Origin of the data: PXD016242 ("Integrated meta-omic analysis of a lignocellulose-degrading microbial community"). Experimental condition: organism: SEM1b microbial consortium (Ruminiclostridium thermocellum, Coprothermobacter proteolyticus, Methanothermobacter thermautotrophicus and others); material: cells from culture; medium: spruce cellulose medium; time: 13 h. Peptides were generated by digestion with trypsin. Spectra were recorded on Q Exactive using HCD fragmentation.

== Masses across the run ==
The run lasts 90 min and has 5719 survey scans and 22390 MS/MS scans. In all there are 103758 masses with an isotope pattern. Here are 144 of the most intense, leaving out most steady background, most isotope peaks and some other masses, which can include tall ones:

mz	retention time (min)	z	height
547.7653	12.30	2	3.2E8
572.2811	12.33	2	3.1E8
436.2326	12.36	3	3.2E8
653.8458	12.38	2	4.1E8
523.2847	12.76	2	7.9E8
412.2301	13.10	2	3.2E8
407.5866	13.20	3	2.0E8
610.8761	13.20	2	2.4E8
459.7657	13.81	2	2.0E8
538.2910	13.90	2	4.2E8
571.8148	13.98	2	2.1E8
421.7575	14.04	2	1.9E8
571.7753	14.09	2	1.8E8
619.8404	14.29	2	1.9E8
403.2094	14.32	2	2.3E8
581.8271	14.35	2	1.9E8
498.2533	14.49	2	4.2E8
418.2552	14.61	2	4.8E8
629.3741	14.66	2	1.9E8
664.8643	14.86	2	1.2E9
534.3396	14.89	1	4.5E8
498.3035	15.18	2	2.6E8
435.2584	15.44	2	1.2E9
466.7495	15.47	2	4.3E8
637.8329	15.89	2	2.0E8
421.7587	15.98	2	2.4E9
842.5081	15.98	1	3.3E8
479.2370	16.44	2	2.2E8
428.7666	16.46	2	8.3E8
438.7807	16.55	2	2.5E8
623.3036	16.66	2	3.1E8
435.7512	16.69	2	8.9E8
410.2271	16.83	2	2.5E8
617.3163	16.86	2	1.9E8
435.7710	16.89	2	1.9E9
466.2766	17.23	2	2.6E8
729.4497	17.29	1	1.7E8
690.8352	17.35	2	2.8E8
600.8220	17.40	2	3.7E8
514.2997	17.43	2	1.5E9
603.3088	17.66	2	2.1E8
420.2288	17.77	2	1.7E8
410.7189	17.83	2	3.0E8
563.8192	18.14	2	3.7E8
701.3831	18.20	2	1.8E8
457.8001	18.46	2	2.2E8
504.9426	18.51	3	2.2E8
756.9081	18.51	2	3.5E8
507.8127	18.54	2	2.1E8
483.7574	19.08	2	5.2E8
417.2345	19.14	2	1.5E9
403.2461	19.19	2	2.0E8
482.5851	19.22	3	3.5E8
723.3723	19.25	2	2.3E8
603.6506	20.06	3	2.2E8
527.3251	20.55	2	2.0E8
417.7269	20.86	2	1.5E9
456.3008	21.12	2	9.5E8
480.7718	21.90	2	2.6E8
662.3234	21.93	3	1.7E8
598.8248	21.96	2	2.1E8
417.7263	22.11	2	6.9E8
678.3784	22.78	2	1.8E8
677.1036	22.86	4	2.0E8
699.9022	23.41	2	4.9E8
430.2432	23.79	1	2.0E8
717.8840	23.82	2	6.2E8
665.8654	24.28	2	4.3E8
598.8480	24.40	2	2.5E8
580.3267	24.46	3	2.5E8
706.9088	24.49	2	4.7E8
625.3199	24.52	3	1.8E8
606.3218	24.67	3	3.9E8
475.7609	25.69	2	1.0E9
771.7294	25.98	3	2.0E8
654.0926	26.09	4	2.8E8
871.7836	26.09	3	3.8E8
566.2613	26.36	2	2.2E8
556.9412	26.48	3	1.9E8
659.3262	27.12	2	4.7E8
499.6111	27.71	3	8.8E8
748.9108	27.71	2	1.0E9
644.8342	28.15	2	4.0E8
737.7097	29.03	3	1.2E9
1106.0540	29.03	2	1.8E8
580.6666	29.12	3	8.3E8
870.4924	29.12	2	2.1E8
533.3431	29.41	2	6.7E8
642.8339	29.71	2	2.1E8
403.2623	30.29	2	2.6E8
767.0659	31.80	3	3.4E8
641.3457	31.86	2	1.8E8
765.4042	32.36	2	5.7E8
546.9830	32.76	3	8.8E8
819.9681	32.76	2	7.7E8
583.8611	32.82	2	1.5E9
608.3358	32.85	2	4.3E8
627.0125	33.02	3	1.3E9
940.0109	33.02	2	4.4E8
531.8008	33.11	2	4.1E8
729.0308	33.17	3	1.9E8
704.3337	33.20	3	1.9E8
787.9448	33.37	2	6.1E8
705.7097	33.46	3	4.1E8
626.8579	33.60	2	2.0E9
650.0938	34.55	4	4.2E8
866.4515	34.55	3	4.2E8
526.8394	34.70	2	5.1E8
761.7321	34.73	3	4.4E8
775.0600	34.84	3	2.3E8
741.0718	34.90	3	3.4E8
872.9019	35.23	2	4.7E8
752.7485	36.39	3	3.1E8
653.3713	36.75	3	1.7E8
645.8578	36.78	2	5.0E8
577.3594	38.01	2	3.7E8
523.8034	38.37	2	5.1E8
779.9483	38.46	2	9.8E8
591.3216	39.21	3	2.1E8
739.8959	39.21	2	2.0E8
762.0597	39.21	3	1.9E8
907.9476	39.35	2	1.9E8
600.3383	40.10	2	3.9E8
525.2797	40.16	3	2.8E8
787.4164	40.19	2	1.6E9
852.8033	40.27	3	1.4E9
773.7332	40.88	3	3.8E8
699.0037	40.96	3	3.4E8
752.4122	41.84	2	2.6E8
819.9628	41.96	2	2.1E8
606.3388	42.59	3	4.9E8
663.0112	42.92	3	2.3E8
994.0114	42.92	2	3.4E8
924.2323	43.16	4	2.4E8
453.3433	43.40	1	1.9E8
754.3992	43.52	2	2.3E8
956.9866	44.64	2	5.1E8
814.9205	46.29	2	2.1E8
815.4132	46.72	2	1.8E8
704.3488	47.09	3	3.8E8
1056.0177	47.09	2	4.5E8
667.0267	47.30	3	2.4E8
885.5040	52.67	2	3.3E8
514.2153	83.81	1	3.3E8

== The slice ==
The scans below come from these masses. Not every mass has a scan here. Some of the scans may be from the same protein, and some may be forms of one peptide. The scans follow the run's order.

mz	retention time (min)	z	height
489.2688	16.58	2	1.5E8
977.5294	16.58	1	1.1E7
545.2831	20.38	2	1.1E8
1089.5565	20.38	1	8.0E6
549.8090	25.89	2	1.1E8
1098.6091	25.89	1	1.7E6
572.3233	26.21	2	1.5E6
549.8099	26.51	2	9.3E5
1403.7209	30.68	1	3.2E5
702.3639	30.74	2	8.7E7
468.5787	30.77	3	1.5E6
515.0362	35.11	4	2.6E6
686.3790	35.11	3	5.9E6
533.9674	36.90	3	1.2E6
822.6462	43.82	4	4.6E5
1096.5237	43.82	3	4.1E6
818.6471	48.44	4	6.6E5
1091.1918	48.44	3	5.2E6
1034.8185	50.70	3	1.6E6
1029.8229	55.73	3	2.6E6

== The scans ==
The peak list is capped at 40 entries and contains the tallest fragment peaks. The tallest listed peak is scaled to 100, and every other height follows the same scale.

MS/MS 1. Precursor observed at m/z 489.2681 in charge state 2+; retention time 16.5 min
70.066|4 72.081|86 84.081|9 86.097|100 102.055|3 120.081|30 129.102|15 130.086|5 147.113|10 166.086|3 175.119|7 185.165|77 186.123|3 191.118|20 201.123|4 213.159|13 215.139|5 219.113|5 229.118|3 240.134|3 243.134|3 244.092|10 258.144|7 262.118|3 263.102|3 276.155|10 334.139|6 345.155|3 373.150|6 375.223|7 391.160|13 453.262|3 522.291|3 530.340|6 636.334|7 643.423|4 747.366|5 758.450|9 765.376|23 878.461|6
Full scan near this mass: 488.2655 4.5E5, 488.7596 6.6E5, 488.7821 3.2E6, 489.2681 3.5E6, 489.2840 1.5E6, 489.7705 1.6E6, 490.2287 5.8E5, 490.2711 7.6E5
Labelled peaks:
y1: 147.113
y2: 276.155
y3: 375.223
y4: 522.291
y5: 636.334
y6: 765.376
y7: 878.461
b2: 213.159
y1-18: 129.102
y1-17: 130.086
y2-18: 258.144
y6-18: 747.366
a2: 185.165
int(VE-28): 201.123
int(IE-28): 215.139
int(VE): 229.118
int(IE): 243.134
int(EN): 244.092
int(NF): 262.118
int(ENF-18): 373.150
int(ENF): 391.160
imm(V): 72.081
imm(K-17): 84.081
imm(L/I): 86.097
imm(E): 102.055
imm(F): 120.081
Assignment: VIENFVEK (99%)

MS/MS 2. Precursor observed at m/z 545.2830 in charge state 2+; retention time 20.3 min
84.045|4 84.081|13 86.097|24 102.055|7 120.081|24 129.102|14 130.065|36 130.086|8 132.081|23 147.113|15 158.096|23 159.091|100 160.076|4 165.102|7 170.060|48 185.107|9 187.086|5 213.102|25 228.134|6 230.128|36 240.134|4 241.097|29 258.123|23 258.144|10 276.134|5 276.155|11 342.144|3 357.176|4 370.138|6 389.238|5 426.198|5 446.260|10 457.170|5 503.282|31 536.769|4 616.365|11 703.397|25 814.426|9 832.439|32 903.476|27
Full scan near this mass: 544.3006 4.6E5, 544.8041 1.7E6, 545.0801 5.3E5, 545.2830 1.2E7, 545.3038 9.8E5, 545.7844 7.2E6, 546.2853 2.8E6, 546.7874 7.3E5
Labelled peaks:
y1: 147.113
y2: 276.155
y3: 389.238
y4: 446.260
y5: 503.282
y6: 616.365
y7: 703.397
y8: 832.439
y9: 903.476
b2: 258.123
y1-18: 129.102
y1-17: 130.086
y2-18: 258.144
y8-18: 814.426
a2: 230.128
p-17^2: 536.769
int(IGG): 228.134
int(GGLE): 357.176
imm(E-18): 84.045
imm(K-17): 84.081
imm(L/I): 86.097
imm(E): 102.055
imm(W): 159.091
Assignment: WAESIGGLEK (99%)

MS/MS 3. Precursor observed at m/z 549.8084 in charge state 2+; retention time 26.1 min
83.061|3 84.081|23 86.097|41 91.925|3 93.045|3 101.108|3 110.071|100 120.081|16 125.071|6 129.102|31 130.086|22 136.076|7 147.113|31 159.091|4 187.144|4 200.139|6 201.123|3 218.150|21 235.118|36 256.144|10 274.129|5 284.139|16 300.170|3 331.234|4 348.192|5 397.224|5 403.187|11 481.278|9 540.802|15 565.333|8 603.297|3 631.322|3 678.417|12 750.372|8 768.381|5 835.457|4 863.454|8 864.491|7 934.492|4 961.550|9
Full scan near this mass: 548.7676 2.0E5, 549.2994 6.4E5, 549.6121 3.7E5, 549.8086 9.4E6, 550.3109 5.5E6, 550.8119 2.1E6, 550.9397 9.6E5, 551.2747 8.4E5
Labelled peaks:
y1: 147.113
y2: 218.150
y3: 331.234
y5: 565.333
y6: 678.417
y7: 864.491
y8: 961.550
y8^2: 481.278
b2: 235.118
b6: 768.381
y1-18: 129.102
y1-17: 130.086
y2-18: 200.139
y2-17: 201.123
b3-18: 403.187
b5-18: 603.297
b6-18: 750.372
b7-18: 863.454
b8-18: 934.492
p-18^2: 540.802
int(PW-28): 256.144
int(PW): 284.139
int(WI): 300.170
int(ISF): 348.192
int(PWI): 397.224
int(PWISF): 631.322
imm(K-17): 84.081
imm(L/I): 86.097
imm(K): 101.108
imm(H): 110.071
imm(F): 120.081
imm(W): 159.091
Assignment: HPWISFLAK (99%)

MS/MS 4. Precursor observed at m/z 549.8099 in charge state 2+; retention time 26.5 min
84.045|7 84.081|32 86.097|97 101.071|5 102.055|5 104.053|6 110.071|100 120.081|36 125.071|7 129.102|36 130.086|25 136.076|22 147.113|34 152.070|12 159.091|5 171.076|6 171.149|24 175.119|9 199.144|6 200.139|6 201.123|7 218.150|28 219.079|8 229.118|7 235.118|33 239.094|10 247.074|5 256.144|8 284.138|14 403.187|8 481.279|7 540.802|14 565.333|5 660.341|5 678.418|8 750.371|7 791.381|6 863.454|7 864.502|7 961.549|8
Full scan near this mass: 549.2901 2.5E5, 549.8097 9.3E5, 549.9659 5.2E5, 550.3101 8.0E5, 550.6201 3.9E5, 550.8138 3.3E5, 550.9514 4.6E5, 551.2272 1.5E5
The same precursor as scan 3 and at about the same time. Shared peaks include that scan's b2, y1, y2, y5, y6, y7, y8 and y8^2.
Labelled peaks:
y1: 147.113
y2: 218.150
y5: 565.333
y6: 678.418
y7: 864.502
y8: 961.549
y8^2: 481.279
b2: 235.118
y1-18: 129.102
y1-17: 130.086
y2-18: 200.139
y2-17: 201.123
b3-18: 403.187
b6-18: 750.371
b7-18: 863.454
p-18^2: 540.802
int(PW-28): 256.144
int(PW): 284.138
imm(K-17): 84.081
imm(L/I): 86.097
imm(H): 110.071
imm(F): 120.081
imm(W): 159.091
Assignment: HPWISFLAK (99%)

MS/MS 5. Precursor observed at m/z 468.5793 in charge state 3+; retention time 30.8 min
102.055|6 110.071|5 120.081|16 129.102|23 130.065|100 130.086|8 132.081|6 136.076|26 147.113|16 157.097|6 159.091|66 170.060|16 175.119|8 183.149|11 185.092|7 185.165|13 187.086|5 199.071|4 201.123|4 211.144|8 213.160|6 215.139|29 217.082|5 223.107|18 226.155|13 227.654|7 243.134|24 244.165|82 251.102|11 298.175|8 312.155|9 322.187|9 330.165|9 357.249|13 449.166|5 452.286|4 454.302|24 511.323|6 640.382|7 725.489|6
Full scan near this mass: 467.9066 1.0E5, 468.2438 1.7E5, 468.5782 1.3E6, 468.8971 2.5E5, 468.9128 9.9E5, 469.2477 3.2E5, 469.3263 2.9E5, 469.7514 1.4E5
Labelled peaks:
y1: 147.113
y2: 244.165
y3: 357.249
y4: 454.302
y4^2: 227.654
y5: 640.382
b2: 243.134
b3: 330.165
y1-18: 129.102
y1-17: 130.086
y2-18: 226.155
b3-18: 312.155
a2: 215.139
int(SP-28): 157.097
int(PL-28): 183.149
int(SP): 185.092
int(ES-18): 199.071
int(PL): 211.144
int(ES): 217.082
int(SY-28): 223.107
int(SY): 251.102
imm(E): 102.055
imm(Y): 136.076
imm(W): 159.091
Assignment: IESYSPSWPLPK (99%)

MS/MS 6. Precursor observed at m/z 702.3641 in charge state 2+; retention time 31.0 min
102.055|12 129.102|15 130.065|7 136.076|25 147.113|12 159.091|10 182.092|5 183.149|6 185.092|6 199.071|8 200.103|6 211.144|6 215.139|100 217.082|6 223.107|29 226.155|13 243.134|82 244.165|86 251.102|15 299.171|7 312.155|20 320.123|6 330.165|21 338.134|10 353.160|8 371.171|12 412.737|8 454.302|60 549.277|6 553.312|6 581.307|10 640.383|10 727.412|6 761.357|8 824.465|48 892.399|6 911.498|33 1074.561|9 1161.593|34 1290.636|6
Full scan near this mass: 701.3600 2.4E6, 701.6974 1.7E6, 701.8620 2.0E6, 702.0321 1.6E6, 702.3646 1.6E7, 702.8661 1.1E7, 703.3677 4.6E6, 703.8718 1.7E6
Same neutral mass as scan 5, in a different charge state and at about the same time. The peaks in common include scan 5's b2, b3, y1, y2, y4 and y5.
Labelled peaks:
y1: 147.113
y2: 244.165
y4: 454.302
y5: 640.383
y6: 727.412
y7: 824.465
y7^2: 412.737
y8: 911.498
y9: 1074.561
y10: 1161.593
y11: 1290.636
b2: 243.134
b3: 330.165
y1-18: 129.102
y2-18: 226.155
b3-18: 312.155
a2: 215.139
int(PL-28): 183.149
int(SP): 185.092
int(ES-18): 199.071
int(PL): 211.144
int(ES): 217.082
int(SY-28): 223.107
int(SY): 251.102
int(SYS-18): 320.123
int(SYS): 338.134
int(PSW-18): 353.160
int(PSW): 371.171
int(PSWPL): 581.307
imm(E): 102.055
imm(Y): 136.076
imm(W): 159.091
Assignment: IESYSPSWPLPK (99%)

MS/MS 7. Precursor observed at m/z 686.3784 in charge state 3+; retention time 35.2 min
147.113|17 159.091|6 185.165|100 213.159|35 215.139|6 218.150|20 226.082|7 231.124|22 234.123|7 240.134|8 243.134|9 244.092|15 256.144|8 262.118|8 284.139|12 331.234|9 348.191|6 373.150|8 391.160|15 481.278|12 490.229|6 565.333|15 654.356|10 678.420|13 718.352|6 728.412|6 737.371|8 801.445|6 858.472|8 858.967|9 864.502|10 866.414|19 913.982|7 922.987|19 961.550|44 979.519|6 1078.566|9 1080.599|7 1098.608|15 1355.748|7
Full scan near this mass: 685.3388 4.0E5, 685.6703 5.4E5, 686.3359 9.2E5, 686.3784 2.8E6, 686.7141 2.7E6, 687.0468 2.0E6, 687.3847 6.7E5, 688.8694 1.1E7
Against scan 4, this peptide measures about 958.51 Da heavier. The peaks in common include that scan's y1, y2, y5, y6, y7, y8 and y8^2.
Labelled peaks:
y1: 147.113
y2: 218.150
y3: 331.234
y5: 565.333
y6: 678.420
y7: 864.502
y8: 961.550
y8^2: 481.278
y9: 1098.608
y11: 1355.748
y13^2: 801.445
y14^2: 858.472
y15^2: 922.987
b2: 213.159
y9-18: 1080.599
y15-18^2: 913.982
b9-18: 1078.566
a2: 185.165
int(IE-28): 215.139
int(EN-18): 226.082
int(NF-28): 234.123
int(IE): 243.134
int(EN): 244.092
int(PW-28): 256.144
int(NF): 262.118
int(PW): 284.139
int(ISF): 348.191
int(ENF-18): 373.150
int(ENF): 391.160
int(ENFV): 490.229
imm(W): 159.091
y14^2 M+1: 858.967
Assignment: VIENFVEKHPWISFLAK (99%)

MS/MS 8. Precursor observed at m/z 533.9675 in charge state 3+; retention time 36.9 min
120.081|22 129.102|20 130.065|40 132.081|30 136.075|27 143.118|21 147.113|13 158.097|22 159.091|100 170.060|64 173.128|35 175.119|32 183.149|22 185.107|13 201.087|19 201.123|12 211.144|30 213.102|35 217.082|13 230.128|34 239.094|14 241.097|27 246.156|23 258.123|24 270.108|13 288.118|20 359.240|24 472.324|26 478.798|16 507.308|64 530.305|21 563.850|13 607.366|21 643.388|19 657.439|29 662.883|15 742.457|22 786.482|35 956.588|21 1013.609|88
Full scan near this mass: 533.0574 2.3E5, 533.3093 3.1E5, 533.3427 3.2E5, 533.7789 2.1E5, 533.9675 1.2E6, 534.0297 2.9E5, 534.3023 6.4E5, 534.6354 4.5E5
Against scan 2, the neutral mass is about 510.33 Da heavier. Shared peaks include that scan's b2. Shifted by that mass: that scan's y1 to 657.439 (y5 here), y2 to 786.482 (y6 here), y4 to 956.588 (y8 here), y5 to 1013.609 (y9 here).
Labelled peaks:
y1: 175.119
y2: 246.156
y3: 359.240
y4: 472.324
y5: 657.439
y6: 786.482
y8: 956.588
y8^2: 478.798
y9: 1013.609
y9^2: 507.308
y10^2: 563.850
y11^2: 607.366
b2: 258.123
y12-18^2: 662.883
a2: 230.128
int(SI-28): 173.128
int(AE): 201.087
int(SI): 201.123
int(ES): 217.082
int(AES-18): 270.108
int(AES): 288.118
imm(W): 159.091
Assignment: WAESIGGLEK[Carbamidomethyl]LIAR (90%)

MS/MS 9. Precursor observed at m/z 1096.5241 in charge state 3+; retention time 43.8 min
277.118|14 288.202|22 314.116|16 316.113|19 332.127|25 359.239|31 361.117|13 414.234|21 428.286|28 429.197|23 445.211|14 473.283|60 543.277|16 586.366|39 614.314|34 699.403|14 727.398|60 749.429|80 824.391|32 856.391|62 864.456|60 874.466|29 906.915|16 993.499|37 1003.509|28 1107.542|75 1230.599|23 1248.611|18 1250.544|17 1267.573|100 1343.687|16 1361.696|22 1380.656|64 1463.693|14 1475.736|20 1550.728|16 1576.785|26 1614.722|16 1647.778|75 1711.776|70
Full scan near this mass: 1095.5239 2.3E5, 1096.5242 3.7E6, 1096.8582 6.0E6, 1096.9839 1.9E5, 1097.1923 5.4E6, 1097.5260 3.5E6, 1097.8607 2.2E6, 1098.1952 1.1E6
Labelled peaks:
y2: 288.202
y3: 359.239
y4: 473.283
y5: 586.366
y6: 749.429
y7: 864.456
y8: 993.499
y9: 1107.542
y10: 1267.573
y11: 1380.656
y13: 1614.722
y14: 1711.776
y14^2: 856.391
y15^2: 906.915
b4: 414.234
b5: 543.277
b6: 614.314
b7: 727.398
b8: 874.466
b9: 1003.509
b12: 1248.611
b13: 1361.696
b14: 1475.736
b15: 1576.785
y10-17: 1250.544
y12-64: 1463.693
y13-64: 1550.728
y14-64: 1647.778
y14-64^2: 824.391
b12-18: 1230.599
b13-18: 1343.687
a7: 699.403
int(FE): 277.118
int(PSM[Oxidation]-18): 314.116
int(DEA): 316.113
int(PSM[Oxidation]): 332.127
int(LDEA): 429.197
int(PSM[Oxidation]L): 445.211
Assignment: GKLDEAIFEGSTINTPSM[Oxidation]LC[Carbamidomethyl]NEDYLNALR (99%)

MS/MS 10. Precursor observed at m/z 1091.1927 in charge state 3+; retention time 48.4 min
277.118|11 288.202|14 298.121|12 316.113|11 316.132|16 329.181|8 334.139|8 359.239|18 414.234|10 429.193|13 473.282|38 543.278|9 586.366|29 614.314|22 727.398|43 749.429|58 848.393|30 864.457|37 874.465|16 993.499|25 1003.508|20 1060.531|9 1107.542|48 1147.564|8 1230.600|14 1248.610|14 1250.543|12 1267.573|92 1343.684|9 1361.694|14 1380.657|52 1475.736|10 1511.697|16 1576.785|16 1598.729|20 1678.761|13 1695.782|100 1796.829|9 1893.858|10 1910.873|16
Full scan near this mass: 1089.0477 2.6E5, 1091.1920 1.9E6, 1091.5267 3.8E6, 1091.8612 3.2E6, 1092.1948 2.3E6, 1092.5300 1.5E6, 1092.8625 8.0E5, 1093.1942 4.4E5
Compared with scan 9, this peptide measures about 15.99 Da lighter. Recurring here: that scan's y4, y5, y6, y7, y8, y9, y10 and y11. Moved by the same mass, divided by the ion's charge: that scan's y13 to 1598.729, y14 to 1695.782, y14^2 to 848.393.
Labelled peaks:
y2: 288.202
y3: 359.239
y4: 473.282
y5: 586.366
y6: 749.429
y7: 864.457
y8: 993.499
y9: 1107.542
y10: 1267.573
y11: 1380.657
y12: 1511.697
y13: 1598.729
y14: 1695.782
y14^2: 848.393
y15: 1796.829
y16: 1910.873
b4: 414.234
b5: 543.278
b6: 614.314
b7: 727.398
b8: 874.465
b9: 1003.508
b10: 1060.531
b11: 1147.564
b12: 1248.610
b13: 1361.694
b14: 1475.736
b15: 1576.785
y10-17: 1250.543
y14-17: 1678.761
y16-17: 1893.858
b12-18: 1230.600
b13-18: 1343.684
int(FE): 277.118
int(PSM-18): 298.121
int(DEA): 316.113
int(PSM): 316.132
int(TIN): 329.181
int(FEG): 334.139
Assignment: GKLDEAIFEGSTINTPSMLC[Carbamidomethyl]NEDYLNALR (99%)

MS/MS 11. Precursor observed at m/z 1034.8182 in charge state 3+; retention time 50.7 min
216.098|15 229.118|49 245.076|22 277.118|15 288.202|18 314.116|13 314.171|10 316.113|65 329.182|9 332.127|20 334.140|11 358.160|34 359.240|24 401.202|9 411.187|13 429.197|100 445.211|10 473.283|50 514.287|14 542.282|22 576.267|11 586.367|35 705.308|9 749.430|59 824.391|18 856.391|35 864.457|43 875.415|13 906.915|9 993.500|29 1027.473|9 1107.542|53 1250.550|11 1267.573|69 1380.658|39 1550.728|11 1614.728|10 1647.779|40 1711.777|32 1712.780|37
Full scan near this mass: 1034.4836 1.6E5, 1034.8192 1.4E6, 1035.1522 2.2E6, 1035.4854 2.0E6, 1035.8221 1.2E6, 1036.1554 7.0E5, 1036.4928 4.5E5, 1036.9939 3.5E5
Compared with scan 9, this peptide measures about 185.12 Da lighter. The peaks in common include scan 9's y8, y9, y10, y11, y13, y14, y14^2 and y15^2. Moved by the same mass: that scan's b4 to 229.118 (b2 here), b5 to 358.160 (b3 here), b6 to 429.197 (b4 here), b7 to 542.282 (b5 here).
Labelled peaks:
y2: 288.202
y3: 359.240
y4: 473.283
y5: 586.367
y6: 749.430
y7: 864.457
y8: 993.500
y9: 1107.542
y10: 1267.573
y11: 1380.658
y13: 1614.728
y14: 1711.777
y14^2: 856.391
y15^2: 906.915
b2: 229.118
b3: 358.160
b4: 429.197
b5: 542.282
b8: 875.415
y10-17: 1250.550
y13-64: 1550.728
y14-64: 1647.779
y14-64^2: 824.391
b4-18: 411.187
a4: 401.202
a5: 514.287
int(NT): 216.098
int(DE): 245.076
int(FE): 277.118
int(PSM[Oxidation]-18): 314.116
int(EAI): 314.171
int(DEA): 316.113
int(TIN): 329.182
int(PSM[Oxidation]): 332.127
int(FEG): 334.140
int(PSM[Oxidation]L): 445.211
y14 M+1: 1712.780
Assignment: LDEAIFEGSTINTPSM[Oxidation]LC[Carbamidomethyl]NEDYLNALR (99%)

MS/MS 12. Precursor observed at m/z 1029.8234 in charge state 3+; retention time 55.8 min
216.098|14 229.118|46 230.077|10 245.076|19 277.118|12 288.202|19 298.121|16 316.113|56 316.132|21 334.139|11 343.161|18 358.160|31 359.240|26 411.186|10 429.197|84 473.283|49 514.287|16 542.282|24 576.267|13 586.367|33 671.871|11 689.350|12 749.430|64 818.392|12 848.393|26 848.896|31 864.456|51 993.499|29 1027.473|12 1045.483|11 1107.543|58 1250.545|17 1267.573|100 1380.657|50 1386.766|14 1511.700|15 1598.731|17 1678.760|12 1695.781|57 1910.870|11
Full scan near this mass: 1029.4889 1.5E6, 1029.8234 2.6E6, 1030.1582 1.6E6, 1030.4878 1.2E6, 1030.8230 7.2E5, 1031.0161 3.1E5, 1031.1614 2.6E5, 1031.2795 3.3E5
Labelled peaks:
y2: 288.202
y3: 359.240
y4: 473.283
y5: 586.367
y6: 749.430
y7: 864.456
y8: 993.499
y9: 1107.543
y10: 1267.573
y11: 1380.657
y12: 1511.700
y13: 1598.731
y14: 1695.781
y14^2: 848.393
y16: 1910.870
b2: 229.118
b3: 358.160
b4: 429.197
b5: 542.282
b6: 689.350
b7: 818.392
y10-17: 1250.545
y14-17: 1678.760
b4-18: 411.186
b10-18: 1045.483
a5: 514.287
int(NT): 216.098
int(DE): 245.076
int(FE): 277.118
int(PSM-18): 298.121
int(DEA): 316.113
int(PSM): 316.132
int(FEG): 334.139
y14^2 M+1: 848.896
Assignment: LDEAIFEGSTINTPSMLC[Carbamidomethyl]NEDYLNALR via the M+1 peak (99%)

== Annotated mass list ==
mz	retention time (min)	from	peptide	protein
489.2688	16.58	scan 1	VIENFVEK	phosphoserine transaminase (A3DC54)
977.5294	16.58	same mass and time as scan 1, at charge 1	VIENFVEK	phosphoserine transaminase (A3DC54)
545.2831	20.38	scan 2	WAESIGGLEK	phosphoserine transaminase (A3DC54)
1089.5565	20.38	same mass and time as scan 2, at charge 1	WAESIGGLEK	phosphoserine transaminase (A3DC54)
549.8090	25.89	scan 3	HPWISFLAK	phosphoserine transaminase (A3DC54)
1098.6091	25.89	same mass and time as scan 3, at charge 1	HPWISFLAK	phosphoserine transaminase (A3DC54)
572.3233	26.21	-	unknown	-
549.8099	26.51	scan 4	HPWISFLAK	phosphoserine transaminase (A3DC54)
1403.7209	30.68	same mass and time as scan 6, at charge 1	IESYSPSWPLPK	phosphoserine transaminase (A3DC54)
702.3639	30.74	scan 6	IESYSPSWPLPK	phosphoserine transaminase (A3DC54)
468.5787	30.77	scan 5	IESYSPSWPLPK	phosphoserine transaminase (A3DC54)
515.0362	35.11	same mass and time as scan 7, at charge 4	VIENFVEKHPWISFLAK	phosphoserine transaminase (A3DC54)
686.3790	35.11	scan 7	VIENFVEKHPWISFLAK	phosphoserine transaminase (A3DC54)
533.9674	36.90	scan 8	WAESIGGLEK[Carbamidomethyl]LIAR	phosphoserine transaminase (A3DC54)
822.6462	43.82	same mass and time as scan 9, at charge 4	GKLDEAIFEGSTINTPSM[Oxidation]LC[Carbamidomethyl]NEDYLNALR	phosphoserine transaminase (A3DC54)
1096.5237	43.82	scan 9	GKLDEAIFEGSTINTPSM[Oxidation]LC[Carbamidomethyl]NEDYLNALR	phosphoserine transaminase (A3DC54)
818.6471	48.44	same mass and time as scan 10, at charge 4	GKLDEAIFEGSTINTPSMLC[Carbamidomethyl]NEDYLNALR	phosphoserine transaminase (A3DC54)
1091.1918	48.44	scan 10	GKLDEAIFEGSTINTPSMLC[Carbamidomethyl]NEDYLNALR	phosphoserine transaminase (A3DC54)
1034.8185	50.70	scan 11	LDEAIFEGSTINTPSM[Oxidation]LC[Carbamidomethyl]NEDYLNALR	phosphoserine transaminase (A3DC54)
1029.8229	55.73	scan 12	LDEAIFEGSTINTPSMLC[Carbamidomethyl]NEDYLNALR via the M+1 peak	phosphoserine transaminase (A3DC54)

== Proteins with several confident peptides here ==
- Scans 1, 2, 3, 4, 5, 6, 7, 8, 9, 10, 11 and 12: 8 peptides of phosphoserine transaminase (Cthe_0295, A3DC54, Acetivibrio thermocellus). These scans cover residues 211-222, 230-272 and 279-295 of its 372 residues.